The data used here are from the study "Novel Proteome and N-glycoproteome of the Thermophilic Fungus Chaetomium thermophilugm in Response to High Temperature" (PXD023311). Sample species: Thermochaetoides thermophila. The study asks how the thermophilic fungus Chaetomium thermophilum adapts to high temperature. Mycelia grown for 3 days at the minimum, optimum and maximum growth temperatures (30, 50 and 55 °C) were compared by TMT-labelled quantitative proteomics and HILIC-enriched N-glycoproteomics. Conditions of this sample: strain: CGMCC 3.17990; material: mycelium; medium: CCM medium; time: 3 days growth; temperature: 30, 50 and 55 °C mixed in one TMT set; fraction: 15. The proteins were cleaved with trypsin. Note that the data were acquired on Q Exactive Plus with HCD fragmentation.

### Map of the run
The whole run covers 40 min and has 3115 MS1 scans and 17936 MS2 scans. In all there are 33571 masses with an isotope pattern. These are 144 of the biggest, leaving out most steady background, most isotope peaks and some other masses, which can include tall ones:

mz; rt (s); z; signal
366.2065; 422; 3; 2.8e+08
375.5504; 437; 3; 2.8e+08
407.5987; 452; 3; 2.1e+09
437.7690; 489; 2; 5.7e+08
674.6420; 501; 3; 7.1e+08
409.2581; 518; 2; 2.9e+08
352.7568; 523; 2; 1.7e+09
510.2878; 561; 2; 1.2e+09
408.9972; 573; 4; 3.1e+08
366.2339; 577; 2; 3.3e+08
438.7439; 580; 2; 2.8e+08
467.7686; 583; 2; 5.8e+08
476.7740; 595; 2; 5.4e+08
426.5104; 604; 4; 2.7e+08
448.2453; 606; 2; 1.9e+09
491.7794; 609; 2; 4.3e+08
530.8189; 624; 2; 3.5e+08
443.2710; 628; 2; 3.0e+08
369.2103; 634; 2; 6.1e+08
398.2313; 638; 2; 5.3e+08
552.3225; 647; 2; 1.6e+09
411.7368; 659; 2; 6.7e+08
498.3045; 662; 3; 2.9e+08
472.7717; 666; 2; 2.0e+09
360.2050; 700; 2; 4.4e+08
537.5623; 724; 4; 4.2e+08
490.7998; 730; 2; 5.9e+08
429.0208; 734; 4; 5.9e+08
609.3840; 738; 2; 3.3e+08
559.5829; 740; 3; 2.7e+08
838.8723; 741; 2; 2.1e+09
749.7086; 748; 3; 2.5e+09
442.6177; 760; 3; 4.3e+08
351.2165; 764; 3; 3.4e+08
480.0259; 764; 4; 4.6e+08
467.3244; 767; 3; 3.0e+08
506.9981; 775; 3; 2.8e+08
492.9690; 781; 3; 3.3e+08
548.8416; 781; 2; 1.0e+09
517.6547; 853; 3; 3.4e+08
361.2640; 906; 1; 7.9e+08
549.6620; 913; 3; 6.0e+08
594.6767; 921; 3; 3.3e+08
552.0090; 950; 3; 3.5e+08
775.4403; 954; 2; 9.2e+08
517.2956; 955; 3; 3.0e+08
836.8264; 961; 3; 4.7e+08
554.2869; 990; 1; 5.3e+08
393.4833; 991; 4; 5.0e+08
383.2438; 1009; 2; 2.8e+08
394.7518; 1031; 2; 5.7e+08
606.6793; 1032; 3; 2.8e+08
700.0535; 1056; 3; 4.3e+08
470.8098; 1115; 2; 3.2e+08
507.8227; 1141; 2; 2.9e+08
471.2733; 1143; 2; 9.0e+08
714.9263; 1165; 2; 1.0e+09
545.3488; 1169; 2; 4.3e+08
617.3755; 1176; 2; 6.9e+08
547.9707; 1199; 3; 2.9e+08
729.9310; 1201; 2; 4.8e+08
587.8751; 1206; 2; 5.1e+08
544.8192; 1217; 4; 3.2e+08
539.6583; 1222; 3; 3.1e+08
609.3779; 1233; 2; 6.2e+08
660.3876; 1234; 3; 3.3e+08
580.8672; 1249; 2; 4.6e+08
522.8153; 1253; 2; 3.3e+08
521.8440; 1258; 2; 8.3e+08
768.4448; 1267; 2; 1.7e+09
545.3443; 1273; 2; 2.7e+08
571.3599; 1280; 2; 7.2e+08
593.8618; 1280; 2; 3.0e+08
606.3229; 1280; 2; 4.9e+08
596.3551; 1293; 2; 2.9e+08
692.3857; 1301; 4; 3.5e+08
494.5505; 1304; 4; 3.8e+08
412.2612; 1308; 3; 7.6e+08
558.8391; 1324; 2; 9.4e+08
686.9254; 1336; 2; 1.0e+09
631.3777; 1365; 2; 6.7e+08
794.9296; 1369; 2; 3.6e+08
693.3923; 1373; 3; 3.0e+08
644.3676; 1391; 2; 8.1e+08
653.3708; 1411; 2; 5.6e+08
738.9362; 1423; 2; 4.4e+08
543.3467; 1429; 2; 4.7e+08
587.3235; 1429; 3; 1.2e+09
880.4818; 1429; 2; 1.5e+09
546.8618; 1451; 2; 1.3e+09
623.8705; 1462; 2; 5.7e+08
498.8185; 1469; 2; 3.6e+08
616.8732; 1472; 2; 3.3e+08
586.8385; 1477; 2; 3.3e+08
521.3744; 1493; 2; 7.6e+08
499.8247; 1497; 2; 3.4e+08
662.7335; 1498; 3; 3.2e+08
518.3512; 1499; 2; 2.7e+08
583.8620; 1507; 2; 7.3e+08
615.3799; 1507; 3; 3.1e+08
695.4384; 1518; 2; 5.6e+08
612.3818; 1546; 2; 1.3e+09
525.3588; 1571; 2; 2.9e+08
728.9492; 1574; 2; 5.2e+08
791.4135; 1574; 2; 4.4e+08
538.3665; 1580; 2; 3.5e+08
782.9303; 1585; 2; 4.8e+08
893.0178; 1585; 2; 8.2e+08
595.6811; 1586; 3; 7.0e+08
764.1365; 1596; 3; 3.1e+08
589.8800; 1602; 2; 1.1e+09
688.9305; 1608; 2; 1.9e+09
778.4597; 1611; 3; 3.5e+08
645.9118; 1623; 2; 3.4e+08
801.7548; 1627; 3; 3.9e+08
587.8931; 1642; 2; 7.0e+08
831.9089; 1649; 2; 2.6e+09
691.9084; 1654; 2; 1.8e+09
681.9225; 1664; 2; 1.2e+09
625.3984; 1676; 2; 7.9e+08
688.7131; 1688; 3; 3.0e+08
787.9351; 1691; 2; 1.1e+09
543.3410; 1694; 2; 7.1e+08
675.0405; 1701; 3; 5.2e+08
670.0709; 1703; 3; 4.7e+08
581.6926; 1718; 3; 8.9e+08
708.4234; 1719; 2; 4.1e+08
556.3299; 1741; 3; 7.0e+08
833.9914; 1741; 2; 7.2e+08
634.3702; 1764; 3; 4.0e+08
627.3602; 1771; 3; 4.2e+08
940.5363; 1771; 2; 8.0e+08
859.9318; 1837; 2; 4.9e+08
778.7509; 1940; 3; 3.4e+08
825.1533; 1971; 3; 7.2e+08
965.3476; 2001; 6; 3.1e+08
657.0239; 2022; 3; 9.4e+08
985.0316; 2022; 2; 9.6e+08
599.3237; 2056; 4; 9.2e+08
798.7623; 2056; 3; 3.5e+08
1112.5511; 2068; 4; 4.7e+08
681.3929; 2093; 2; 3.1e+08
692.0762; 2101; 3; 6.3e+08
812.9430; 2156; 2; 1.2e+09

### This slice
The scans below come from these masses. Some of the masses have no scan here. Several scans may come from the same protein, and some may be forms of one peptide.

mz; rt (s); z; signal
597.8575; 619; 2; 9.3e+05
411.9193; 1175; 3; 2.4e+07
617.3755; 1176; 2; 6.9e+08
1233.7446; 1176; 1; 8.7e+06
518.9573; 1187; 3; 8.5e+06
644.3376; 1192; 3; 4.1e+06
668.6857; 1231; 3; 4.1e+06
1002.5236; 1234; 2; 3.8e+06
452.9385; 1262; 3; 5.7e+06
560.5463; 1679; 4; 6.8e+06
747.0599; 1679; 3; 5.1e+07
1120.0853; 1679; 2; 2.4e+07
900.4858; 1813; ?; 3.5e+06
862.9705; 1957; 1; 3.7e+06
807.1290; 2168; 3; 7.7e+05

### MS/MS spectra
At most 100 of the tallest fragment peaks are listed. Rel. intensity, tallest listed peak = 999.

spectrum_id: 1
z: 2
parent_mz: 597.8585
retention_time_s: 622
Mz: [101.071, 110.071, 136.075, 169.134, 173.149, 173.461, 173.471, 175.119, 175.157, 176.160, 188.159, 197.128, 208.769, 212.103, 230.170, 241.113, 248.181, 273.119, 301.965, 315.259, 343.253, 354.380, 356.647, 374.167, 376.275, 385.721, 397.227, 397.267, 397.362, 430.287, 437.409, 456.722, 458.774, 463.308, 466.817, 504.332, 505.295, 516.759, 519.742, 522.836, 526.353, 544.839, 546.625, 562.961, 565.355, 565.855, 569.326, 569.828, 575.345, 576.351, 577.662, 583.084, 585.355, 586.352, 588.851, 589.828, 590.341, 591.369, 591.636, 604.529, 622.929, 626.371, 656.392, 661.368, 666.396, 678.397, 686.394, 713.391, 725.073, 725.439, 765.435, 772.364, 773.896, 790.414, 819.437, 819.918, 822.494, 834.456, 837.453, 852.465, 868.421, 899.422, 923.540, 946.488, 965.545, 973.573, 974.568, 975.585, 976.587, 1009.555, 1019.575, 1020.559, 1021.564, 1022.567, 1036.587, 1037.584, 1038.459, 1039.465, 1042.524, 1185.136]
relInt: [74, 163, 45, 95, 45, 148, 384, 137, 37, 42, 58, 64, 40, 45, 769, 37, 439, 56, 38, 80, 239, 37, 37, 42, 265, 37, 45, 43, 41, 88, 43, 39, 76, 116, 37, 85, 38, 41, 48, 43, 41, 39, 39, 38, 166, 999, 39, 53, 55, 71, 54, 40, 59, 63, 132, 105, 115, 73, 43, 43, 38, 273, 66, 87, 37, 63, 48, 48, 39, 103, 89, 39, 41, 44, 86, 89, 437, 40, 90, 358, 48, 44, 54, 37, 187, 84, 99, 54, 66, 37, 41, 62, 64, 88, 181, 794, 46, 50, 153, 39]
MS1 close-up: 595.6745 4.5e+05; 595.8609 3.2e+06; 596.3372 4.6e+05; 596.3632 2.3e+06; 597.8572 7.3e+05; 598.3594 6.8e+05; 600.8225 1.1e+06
Peptide call: [+229.1629]-LSSSSQK[+229.1629] [0.99]
Fragment ions:
101.071,immonium Q
230.170,whole tag
315.259,a1
343.253,b1
376.275,y1
430.287,b2
504.332,y2
588.851,precursor-H2O++
591.369,y3
661.368,y4-NH3
678.397,y4
765.435,y5
819.437,b6
834.456,y6-H2O
852.465,y6

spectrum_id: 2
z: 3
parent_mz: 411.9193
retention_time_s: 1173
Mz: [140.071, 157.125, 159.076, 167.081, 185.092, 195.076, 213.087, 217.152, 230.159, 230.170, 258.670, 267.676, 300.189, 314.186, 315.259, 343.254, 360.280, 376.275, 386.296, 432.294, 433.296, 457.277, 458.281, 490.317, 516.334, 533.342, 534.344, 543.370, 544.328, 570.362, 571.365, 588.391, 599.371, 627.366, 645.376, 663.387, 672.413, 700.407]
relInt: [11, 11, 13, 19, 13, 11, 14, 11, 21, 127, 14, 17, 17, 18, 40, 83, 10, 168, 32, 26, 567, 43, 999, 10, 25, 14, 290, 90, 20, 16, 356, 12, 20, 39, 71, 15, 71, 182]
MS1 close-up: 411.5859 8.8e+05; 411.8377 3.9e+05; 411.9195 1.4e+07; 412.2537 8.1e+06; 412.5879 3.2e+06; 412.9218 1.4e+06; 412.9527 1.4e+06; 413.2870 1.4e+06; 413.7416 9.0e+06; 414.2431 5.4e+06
Peptide call: [+229.1629]-IDLETGK[+229.1629] [0.99]
Fragment ions:
159.076,int TG
217.152,y2++
230.170,whole tag
258.670,y3-H2O++
267.676,y3++
315.259,a1
343.254,b1
376.275,y1
433.296,y2
458.281,b2
516.334,y3-H2O
534.344,y3
543.370,a3
571.365,b3
645.376,y4-H2O
663.387,y4
672.413,a4
700.407,b4

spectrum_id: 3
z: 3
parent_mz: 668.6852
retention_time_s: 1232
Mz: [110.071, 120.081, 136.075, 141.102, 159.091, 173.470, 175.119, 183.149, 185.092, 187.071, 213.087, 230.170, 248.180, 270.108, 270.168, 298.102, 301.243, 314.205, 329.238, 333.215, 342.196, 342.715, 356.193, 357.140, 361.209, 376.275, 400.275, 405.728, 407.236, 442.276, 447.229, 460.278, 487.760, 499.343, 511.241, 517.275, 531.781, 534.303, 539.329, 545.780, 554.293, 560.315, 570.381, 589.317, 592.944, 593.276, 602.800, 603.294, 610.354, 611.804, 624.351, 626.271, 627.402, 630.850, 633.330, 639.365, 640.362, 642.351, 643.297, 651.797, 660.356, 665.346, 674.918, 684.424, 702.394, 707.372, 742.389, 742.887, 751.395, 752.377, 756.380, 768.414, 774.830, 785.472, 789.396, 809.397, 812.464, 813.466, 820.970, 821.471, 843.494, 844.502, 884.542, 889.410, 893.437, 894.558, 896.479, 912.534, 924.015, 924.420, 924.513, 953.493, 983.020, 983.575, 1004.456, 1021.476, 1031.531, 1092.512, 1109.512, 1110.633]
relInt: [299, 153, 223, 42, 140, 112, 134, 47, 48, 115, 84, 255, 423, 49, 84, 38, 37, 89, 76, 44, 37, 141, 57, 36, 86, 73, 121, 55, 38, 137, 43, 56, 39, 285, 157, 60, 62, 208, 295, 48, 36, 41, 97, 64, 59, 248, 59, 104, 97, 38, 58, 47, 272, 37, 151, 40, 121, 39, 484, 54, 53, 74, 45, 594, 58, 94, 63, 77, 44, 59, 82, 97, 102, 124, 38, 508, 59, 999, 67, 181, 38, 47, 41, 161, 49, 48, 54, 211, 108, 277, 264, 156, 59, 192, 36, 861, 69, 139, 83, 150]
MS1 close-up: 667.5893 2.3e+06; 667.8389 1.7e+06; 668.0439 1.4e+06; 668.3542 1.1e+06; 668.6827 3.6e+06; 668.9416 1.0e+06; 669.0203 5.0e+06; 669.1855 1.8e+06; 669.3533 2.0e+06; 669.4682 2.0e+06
Peptide call: [+229.1629]-VAVQGEVAPDGSMPVYR [0.99]
Fragment ions:
136.075,immonium Y
175.119,y1
185.092,int PD-CO
187.071,int GE
213.087,int PD
230.170,whole tag
270.108,int PDG
301.243,a1
329.238,b1
356.193,int AVQG
357.140,int PDGS
400.275,b2
499.343,b3
511.241,y9++
517.275,y4-NH3
534.303,y4
627.402,b4
665.346,y5
684.424,b5
752.377,y6
785.472,a6
809.397,y7
813.466,b6
884.542,a7
912.534,b7
924.420,y8
983.575,b8
1004.456,y9-NH3
1021.476,y9
1092.512,y10

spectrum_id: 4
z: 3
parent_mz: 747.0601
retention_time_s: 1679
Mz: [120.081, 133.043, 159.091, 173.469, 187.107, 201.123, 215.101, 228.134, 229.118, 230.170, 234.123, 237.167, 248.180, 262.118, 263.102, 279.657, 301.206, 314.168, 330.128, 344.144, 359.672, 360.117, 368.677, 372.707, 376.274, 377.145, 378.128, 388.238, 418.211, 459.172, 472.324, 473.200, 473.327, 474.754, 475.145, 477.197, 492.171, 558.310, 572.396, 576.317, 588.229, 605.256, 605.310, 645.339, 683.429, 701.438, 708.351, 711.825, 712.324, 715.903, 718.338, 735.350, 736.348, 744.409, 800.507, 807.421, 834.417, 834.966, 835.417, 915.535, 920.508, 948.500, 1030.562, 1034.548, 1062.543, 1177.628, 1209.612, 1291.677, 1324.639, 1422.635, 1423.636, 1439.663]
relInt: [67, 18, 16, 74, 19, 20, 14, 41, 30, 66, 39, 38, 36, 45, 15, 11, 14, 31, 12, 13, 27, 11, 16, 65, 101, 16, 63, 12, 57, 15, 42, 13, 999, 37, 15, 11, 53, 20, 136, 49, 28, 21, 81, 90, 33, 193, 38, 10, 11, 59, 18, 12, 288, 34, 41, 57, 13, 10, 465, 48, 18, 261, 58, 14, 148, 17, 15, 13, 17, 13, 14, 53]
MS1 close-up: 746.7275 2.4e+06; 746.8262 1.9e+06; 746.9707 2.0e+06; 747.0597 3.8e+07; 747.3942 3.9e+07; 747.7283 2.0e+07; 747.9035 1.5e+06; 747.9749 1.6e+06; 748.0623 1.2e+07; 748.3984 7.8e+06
Peptide call: [+229.1629]-ASSTC[+57.0215]VLNFDDVEVPK[+229.1629] [0.99]
Fragment ions:
120.081,immonium F
133.043,immonium C(cam)
187.107,int DV-CO
201.123,int VE-CO
215.101,int DV
228.134,int LN
229.118,int VE
230.170,whole tag
234.123,int NF-CO
237.167,y2++
262.118,int NF
263.102,int FD
301.206,b1
330.128,int DDV
344.144,int DVE
376.274,y1
377.145,int NFD
378.128,int FDD
388.238,b2
459.172,int DDVE
473.327,y2
477.197,int FDDV
492.171,int NFDD
558.310,b4-H2O
572.396,y3
576.317,b4
683.429,y4-H2O
701.438,y4
708.351,a5
718.338,b5-H2O
736.348,b5
800.507,y5
807.421,a6
835.417,b6
915.535,y6
920.508,a7
948.500,b7
1030.562,y7
1034.548,a8
1062.543,b8
1177.628,y8
1209.612,b9
1291.677,y9
1324.639,b10
1422.635,b11-NH3
1423.636,b11-NH3 iso1
1439.663,b11

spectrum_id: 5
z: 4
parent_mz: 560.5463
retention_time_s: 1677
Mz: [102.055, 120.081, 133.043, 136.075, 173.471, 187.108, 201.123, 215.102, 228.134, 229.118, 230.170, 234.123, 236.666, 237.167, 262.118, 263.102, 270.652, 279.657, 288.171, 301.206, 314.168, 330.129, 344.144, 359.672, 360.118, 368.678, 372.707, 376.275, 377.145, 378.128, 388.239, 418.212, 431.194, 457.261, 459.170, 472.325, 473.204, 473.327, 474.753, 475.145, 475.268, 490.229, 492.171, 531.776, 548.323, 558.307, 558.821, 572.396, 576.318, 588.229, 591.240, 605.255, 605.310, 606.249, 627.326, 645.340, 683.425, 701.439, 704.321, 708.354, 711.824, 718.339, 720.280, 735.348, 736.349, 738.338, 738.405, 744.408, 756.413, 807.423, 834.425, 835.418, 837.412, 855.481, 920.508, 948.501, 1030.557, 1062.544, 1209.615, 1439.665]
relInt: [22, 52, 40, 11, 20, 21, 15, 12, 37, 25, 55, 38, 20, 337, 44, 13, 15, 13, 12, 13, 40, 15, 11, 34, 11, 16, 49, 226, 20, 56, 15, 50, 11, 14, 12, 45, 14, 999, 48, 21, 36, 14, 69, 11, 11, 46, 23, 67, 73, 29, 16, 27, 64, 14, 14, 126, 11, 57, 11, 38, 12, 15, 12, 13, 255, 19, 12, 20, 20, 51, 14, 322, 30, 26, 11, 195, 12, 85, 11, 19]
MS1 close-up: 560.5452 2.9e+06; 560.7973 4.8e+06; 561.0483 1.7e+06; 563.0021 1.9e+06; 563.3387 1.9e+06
Same neutral mass as scan 4, in a different charge state and at about the same time. Recurring here: that scan's b9, b11, y1, y2, y2++, y3, y4 and y7.
Peptide call: [+229.1629]-ASSTC[+57.0215]VLNFDDVEVPK[+229.1629] [0.99]
Fragment ions:
102.055,immonium E
120.081,immonium F
133.043,immonium C(cam)
187.108,int DV-CO
201.123,int VE-CO
215.102,int DV
228.134,int LN
229.118,int VE
230.170,whole tag
234.123,int NF-CO
237.167,y2++
262.118,int NF
263.102,int FD
301.206,b1
330.129,int DDV
344.144,int DVE
376.275,y1
377.145,int NFD
378.128,int FDD
388.239,b2
457.261,b3-H2O
459.170,int DDVE
473.327,y2
475.268,b3
490.229,int LNFD
492.171,int NFDD
548.323,a4
558.307,b4-H2O
572.396,y3
576.318,b4
683.425,y4-H2O
701.439,y4
708.354,a5
718.339,b5-H2O
736.349,b5
807.423,a6
835.418,b6
920.508,a7
948.501,b7
1030.557,y7
1062.544,b8
1209.615,b9
1439.665,b11

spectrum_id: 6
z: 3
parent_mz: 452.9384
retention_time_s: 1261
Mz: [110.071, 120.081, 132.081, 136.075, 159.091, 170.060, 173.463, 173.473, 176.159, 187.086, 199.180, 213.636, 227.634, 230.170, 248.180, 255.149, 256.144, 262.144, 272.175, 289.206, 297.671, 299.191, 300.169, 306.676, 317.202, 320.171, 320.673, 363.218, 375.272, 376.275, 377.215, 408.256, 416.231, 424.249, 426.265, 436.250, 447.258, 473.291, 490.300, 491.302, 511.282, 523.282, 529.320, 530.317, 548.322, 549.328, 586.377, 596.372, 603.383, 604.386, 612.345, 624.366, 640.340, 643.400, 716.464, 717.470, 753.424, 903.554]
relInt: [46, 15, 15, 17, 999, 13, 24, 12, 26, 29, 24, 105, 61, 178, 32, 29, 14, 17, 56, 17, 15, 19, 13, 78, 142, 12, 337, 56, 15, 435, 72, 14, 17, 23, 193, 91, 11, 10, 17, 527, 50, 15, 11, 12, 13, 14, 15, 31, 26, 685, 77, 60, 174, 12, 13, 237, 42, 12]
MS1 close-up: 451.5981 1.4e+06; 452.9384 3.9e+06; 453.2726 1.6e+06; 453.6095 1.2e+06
Peptide call: [+229.1629]-SHWLLDK[+229.1629] [0.99]
Fragment ions:
110.071,immonium H
159.091,immonium W
227.634,b2++
230.170,whole tag
272.175,int WL-CO
289.206,a1
300.169,int WL
317.202,b1
320.673,b3++
376.275,y1
377.215,b4++
426.265,a2
436.250,b2-H2O
447.258,precursor-NH3+++
473.291,y2-H2O
491.302,y2
586.377,y3-H2O
604.386,y3
612.345,a3
640.340,b3
717.470,y4
753.424,b4
903.554,y5

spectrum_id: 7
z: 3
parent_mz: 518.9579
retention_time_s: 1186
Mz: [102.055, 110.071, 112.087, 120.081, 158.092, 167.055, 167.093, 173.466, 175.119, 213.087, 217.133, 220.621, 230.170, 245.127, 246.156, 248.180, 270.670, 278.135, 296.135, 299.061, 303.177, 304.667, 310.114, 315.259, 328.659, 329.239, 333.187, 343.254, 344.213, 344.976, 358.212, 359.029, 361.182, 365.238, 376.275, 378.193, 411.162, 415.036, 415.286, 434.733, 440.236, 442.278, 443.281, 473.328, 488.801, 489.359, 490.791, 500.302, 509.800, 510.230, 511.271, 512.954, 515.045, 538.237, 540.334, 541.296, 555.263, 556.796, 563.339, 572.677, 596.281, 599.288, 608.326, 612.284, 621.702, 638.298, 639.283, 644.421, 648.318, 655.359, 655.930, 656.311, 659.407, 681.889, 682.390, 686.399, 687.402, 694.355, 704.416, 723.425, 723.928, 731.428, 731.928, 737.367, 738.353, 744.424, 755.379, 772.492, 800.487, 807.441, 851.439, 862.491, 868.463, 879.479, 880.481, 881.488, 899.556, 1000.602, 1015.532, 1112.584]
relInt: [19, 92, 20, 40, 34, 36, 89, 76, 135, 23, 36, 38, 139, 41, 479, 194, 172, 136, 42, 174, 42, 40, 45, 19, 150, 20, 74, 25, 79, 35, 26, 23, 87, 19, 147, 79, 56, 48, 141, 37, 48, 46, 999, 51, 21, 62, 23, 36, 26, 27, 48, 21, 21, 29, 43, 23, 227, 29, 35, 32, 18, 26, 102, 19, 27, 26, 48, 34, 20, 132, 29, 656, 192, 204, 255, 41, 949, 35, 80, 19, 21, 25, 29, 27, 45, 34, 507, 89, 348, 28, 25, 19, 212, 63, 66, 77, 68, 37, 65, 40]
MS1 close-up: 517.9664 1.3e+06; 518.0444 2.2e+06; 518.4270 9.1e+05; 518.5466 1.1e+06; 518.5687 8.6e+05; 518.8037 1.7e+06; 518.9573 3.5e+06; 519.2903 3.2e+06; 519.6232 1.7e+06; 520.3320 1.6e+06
Peptide call: [+229.1629]-GGVPFLVTH[+57.0215]DAR [0.90]
Fragment ions:
110.071,immonium H
112.087,immonium R-NH3
120.081,immonium F
158.092,y1-NH3
175.119,y1
217.133,int PF-CO
230.170,whole tag
245.127,int PF
246.156,y2
278.135,y4++
296.135,int TH[+57.0215]
310.114,int H[+57.0215]D
328.659,y5++
344.213,b2
358.212,int PFL
361.182,y3
378.193,y6++
411.162,int TH[+57.0215]D
415.286,a3
434.733,y7++
443.281,b3
510.230,int VTH[+57.0215]D
512.954,precursor-H2O+++
538.237,y4-NH3
540.334,b4
555.263,y4
556.796,y9++
638.298,y5-H2O
639.283,y5-NH3
655.359,b10++
656.311,y5
659.407,a5
687.402,b5
737.367,y6-H2O
738.353,y6-NH3
755.379,y6
772.492,a6
800.487,b6
851.439,y7-NH3
868.463,y7
899.556,b7
1000.602,b8
1015.532,y8
1112.584,y9

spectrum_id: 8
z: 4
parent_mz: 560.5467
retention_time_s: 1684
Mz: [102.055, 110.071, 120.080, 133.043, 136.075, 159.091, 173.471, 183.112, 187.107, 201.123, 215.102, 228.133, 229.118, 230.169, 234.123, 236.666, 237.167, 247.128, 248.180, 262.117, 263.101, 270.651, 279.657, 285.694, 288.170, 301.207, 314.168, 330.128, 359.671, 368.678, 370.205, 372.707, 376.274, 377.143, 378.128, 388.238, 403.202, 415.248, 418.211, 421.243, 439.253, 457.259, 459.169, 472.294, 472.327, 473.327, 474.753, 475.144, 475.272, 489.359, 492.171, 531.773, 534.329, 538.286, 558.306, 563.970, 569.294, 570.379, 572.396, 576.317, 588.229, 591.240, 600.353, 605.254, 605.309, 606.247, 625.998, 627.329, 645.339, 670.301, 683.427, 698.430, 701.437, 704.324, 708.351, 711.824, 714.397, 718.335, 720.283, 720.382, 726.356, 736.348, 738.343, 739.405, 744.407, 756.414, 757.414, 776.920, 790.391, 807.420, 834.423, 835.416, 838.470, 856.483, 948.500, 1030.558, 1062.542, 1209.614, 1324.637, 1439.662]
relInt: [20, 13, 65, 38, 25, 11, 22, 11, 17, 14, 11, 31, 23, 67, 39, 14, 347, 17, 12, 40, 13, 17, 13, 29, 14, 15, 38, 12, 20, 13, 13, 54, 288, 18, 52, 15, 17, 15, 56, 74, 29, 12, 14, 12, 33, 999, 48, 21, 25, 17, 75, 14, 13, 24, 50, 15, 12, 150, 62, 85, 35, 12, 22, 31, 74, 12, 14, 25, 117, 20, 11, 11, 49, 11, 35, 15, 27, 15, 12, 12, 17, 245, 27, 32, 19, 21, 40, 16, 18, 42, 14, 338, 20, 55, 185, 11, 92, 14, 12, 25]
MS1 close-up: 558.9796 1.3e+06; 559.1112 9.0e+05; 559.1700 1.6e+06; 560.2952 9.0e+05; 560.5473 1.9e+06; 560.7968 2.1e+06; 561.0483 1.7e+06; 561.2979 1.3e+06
The same neutral mass as scan 4, at another charge and at about the same time. Recurring here: scan 4's b10, b11, y1, y2, y2++, y3, y4 and y7.
Peptide call: [+229.1629]-ASSTC[+57.0215]VLNFDDVEVPK[+229.1629] [0.99]
Fragment ions:
102.055,immonium E
120.080,immonium F
133.043,immonium C(cam)
187.107,int DV-CO
201.123,int VE-CO
215.102,int DV
228.133,int LN
229.118,int VE
230.169,whole tag
234.123,int NF-CO
237.167,y2++
262.117,int NF
263.101,int FD
301.207,b1
330.128,int DDV
376.274,y1
377.143,int NFD
378.128,int FDD
388.238,b2
457.259,b3-H2O
459.169,int DDVE
473.327,y2
475.272,b3
492.171,int NFDD
558.306,b4-H2O
572.396,y3
576.317,b4
683.427,y4-H2O
701.437,y4
708.351,a5
718.335,b5-H2O
736.348,b5
807.420,a6
835.416,b6
948.500,b7
1030.558,y7
1062.542,b8
1209.614,b9
1324.637,b10
1439.662,b11

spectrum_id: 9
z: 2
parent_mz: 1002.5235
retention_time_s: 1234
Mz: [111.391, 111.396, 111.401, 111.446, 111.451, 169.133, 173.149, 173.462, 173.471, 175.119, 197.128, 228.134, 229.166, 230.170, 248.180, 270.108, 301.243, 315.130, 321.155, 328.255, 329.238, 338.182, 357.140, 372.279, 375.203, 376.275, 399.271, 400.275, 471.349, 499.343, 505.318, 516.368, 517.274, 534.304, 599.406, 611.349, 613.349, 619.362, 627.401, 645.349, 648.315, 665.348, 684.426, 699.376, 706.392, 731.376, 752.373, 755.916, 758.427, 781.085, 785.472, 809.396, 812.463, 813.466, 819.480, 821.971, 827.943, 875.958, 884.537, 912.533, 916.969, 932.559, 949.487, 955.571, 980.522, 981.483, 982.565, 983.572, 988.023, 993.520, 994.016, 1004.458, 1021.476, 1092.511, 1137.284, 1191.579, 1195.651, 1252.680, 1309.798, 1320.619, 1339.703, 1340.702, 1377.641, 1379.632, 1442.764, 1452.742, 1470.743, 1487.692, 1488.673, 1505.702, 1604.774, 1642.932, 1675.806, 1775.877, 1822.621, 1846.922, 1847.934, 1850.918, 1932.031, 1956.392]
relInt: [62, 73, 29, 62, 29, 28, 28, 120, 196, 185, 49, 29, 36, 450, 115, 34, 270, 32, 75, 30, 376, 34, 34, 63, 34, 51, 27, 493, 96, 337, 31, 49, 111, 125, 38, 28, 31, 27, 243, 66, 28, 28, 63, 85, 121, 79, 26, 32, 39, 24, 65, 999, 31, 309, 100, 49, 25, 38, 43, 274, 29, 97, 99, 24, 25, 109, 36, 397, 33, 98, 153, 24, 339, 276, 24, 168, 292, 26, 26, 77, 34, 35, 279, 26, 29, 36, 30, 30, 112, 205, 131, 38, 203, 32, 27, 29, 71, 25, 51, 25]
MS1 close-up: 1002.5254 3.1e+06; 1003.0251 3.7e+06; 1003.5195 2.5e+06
The same neutral mass as scan 3, at another charge and at about the same time. The peaks in common include scan 3's b8, y1, y4, y5, y6, y7, y9 and y10.
Peptide call: [+229.1629]-VAVQGEVAPDGSMPVYR [0.99]
Fragment ions:
169.133,int PV-CO
175.119,y1
197.128,int PV
228.134,int VQ
230.170,whole tag
270.108,int PDG
301.243,a1
315.130,int QGE
321.155,y2-NH3
329.238,b1
338.182,y2
357.140,int PDGS
372.279,a2
400.275,b2
471.349,a3
499.343,b3
517.274,y4-NH3
534.304,y4
599.406,a4
627.401,b4
648.315,y5-NH3
665.348,y5
684.426,b5
752.373,y6
785.472,a6
809.396,y7
813.466,b6
884.537,a7
912.533,b7
955.571,a8
983.572,b8
993.520,precursor-H2O++
994.016,precursor-NH3++
1021.476,y9
1092.511,y10
1191.579,y11
1195.651,b10
1252.680,b11
1320.619,y12
1339.703,b12
1340.702,b12 iso1
1377.641,y13
1452.742,b13-H2O
1470.743,b13
1487.692,y14-H2O
1488.673,y14-NH3
1505.702,y14
1604.774,y15
1675.806,y16

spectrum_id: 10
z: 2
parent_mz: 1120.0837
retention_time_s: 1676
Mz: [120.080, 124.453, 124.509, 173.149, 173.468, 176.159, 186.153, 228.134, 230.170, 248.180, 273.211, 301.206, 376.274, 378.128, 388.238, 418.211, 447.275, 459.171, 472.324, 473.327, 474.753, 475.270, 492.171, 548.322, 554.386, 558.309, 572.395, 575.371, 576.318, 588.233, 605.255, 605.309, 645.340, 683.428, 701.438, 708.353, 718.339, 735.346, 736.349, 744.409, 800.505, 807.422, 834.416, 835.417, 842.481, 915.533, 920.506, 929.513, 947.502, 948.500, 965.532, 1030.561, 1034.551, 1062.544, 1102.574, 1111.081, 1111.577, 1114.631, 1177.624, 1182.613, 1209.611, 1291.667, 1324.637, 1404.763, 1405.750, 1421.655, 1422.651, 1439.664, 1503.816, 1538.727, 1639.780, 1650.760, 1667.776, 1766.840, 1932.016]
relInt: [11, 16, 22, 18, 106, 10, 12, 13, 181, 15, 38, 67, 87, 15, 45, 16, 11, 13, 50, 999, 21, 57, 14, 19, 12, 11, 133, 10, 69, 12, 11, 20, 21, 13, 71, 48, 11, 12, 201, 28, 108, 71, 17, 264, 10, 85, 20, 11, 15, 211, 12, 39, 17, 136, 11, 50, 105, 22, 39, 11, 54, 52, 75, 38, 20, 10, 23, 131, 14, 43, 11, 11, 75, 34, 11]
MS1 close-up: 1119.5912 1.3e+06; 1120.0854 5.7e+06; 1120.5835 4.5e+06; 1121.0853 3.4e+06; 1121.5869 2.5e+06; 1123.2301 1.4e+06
The same neutral mass as scan 5, at another charge and at about the same time. The peaks in common include that scan's b8, b9, b11, y1, y2, y3, y4 and y7.
Peptide call: [+229.1629]-ASSTC[+57.0215]VLNFDDVEVPK[+229.1629] [0.99]
Fragment ions:
120.080,immonium F
228.134,int LN
230.170,whole tag
273.211,a1
301.206,b1
376.274,y1
378.128,int FDD
388.238,b2
447.275,a3
459.171,int DDVE
473.327,y2
475.270,b3
492.171,int NFDD
548.322,a4
554.386,y3-H2O
558.309,b4-H2O
572.395,y3
576.318,b4
683.428,y4-H2O
701.438,y4
708.353,a5
718.339,b5-H2O
736.349,b5
800.505,y5
807.422,a6
835.417,b6
915.533,y6
920.506,a7
948.500,b7
1030.561,y7
1034.551,a8
1062.544,b8
1111.081,precursor-H2O++
1111.577,precursor-NH3++
1177.624,y8
1209.611,b9
1291.667,y9
1324.637,b10
1404.763,y10
1421.655,b11-H2O
1439.664,b11
1503.816,y11
1538.727,b12
1639.780,a13
1650.760,b13-NH3
1667.776,b13
1766.840,b14

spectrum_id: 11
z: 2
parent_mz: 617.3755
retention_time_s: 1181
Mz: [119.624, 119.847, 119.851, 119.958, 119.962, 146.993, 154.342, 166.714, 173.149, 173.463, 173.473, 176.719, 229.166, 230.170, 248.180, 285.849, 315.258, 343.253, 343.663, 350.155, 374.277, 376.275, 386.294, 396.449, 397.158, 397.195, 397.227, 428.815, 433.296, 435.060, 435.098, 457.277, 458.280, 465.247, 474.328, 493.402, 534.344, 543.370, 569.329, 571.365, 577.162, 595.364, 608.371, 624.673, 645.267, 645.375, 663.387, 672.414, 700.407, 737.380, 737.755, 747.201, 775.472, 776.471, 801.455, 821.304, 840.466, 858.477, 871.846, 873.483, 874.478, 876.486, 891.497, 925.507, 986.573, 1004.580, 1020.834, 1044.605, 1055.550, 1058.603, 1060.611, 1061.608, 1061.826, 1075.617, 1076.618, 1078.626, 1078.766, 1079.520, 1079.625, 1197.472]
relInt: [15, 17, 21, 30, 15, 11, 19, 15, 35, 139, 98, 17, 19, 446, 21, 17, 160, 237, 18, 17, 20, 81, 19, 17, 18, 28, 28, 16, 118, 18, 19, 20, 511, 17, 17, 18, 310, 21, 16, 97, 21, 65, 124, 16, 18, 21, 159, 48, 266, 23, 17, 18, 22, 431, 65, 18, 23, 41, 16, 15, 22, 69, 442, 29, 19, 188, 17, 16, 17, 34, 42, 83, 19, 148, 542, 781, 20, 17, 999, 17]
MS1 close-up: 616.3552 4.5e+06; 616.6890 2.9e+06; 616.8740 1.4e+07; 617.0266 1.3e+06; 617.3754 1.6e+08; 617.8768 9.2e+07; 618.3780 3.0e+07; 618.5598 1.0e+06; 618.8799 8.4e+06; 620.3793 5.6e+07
Same neutral mass as scan 2, in a different charge state and at about the same time. Shared peaks include scan 2's b1, b2, b3, b4, y1, y2, y3 and y4.
Peptide call: [+229.1629]-IDLETGK[+229.1629] [0.99]
Fragment ions:
230.170,whole tag
315.258,a1
343.253,b1
376.275,y1
433.296,y2
458.280,b2
534.344,y3
543.370,a3
571.365,b3
608.371,precursor-H2O++
645.375,y4-H2O
663.387,y4
672.414,a4
700.407,b4
776.471,y5
801.455,b5
840.466,b6-H2O
858.477,b6
873.483,y6-H2O
874.478,y6-NH3
891.497,y6

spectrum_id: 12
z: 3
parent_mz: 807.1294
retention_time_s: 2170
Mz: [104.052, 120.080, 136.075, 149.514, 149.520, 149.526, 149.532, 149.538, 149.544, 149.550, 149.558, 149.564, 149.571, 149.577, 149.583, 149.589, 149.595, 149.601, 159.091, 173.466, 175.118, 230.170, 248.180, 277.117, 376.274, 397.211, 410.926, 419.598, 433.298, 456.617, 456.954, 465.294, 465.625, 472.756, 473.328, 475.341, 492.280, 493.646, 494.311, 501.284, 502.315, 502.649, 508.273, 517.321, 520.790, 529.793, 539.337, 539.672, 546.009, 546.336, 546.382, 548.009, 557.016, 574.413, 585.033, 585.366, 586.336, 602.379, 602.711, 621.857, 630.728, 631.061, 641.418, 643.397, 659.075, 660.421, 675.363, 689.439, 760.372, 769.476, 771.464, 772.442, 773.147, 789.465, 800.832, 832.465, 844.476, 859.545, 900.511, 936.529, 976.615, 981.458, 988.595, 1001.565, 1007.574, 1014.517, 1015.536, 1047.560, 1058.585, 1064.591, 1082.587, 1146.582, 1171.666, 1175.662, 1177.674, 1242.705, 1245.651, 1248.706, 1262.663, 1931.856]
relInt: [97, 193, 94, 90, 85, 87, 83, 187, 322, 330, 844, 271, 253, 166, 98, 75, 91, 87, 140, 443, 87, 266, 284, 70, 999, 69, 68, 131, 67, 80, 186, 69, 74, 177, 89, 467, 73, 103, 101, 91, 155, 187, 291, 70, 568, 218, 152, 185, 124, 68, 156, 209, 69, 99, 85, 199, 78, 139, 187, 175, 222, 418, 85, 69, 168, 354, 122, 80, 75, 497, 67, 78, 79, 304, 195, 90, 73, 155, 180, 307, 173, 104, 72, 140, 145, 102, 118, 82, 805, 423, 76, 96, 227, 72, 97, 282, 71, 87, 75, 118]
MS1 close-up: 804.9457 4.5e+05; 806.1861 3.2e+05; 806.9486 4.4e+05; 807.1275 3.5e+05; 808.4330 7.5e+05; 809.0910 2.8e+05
Peptide call: [+229.1629]-IGIGAQMTGLALGAFENAVK[+229.1629] [0.99]
Fragment ions:
104.052,immonium M
120.080,immonium F
230.170,whole tag
376.274,y1
475.341,y2
546.382,y3
641.418,b5
643.397,y4-NH3
660.421,y4
769.476,b6
772.442,y5-NH3
789.465,y5
900.511,b7
936.529,y6
1001.565,b8
1007.574,y7
1047.560,y8-NH3
1058.585,b9
1064.591,y8
1171.666,b10
1177.674,y9
1242.705,b11
1248.706,y10

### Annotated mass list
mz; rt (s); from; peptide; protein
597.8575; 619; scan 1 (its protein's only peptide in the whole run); [+229.1629]-LSSSSQK[+229.1629]; BHLH domain-containing protein (G0S719) (rests on one peptide)
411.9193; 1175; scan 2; [+229.1629]-IDLETGK[+229.1629]; 40S ribosomal protein S4 (G0S1A6)
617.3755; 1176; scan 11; [+229.1629]-IDLETGK[+229.1629]; 40S ribosomal protein S4 (G0S1A6)
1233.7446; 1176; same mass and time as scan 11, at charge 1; [+229.1629]-IDLETGK[+229.1629]; 40S ribosomal protein S4 (G0S1A6)
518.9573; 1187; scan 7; [+229.1629]-GGVPFLVTH[+57.0215]DAR; 40S ribosomal protein S4 (G0S1A6)
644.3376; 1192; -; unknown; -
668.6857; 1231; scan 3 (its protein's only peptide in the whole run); [+229.1629]-VAVQGEVAPDGSMPVYR; Fe2OG dioxygenase domain-containing protein (G0S9U3) (rests on one peptide)
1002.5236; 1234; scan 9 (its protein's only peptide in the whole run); [+229.1629]-VAVQGEVAPDGSMPVYR; Fe2OG dioxygenase domain-containing protein (G0S9U3) (rests on one peptide)
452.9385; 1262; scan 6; [+229.1629]-SHWLLDK[+229.1629]; 40S ribosomal protein S4 (G0S1A6)
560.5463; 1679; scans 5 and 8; [+229.1629]-ASSTC[+57.0215]VLNFDDVEVPK[+229.1629]; Short/branched chain specific acyl-CoA dehydrogenase, mitochondrial (G0S7P9)
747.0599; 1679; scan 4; [+229.1629]-ASSTC[+57.0215]VLNFDDVEVPK[+229.1629]; Short/branched chain specific acyl-CoA dehydrogenase, mitochondrial (G0S7P9)
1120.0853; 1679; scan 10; [+229.1629]-ASSTC[+57.0215]VLNFDDVEVPK[+229.1629]; Short/branched chain specific acyl-CoA dehydrogenase, mitochondrial (G0S7P9)
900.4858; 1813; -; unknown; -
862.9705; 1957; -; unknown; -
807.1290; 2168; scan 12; [+229.1629]-IGIGAQMTGLALGAFENAVK[+229.1629]; Short/branched chain specific acyl-CoA dehydrogenase, mitochondrial (G0S7P9)

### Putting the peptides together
- Scans 2, 6, 7 and 11: 3 peptides of 40S ribosomal protein S4 (CTHT_0012920, G0S1A6, Chaetomium thermophilum). These scans cover residues 16-22, 134-145 and 162-168 of its 264 residues.
- Scans 4, 5, 8, 10 and 12: 2 peptides of Short/branched chain specific acyl-CoA dehydrogenase, mitochondrial (CTHT_0037110, G0S7P9, Chaetomium thermophilum). These scans cover residues 258-273 and 296-315 of its 436 residues.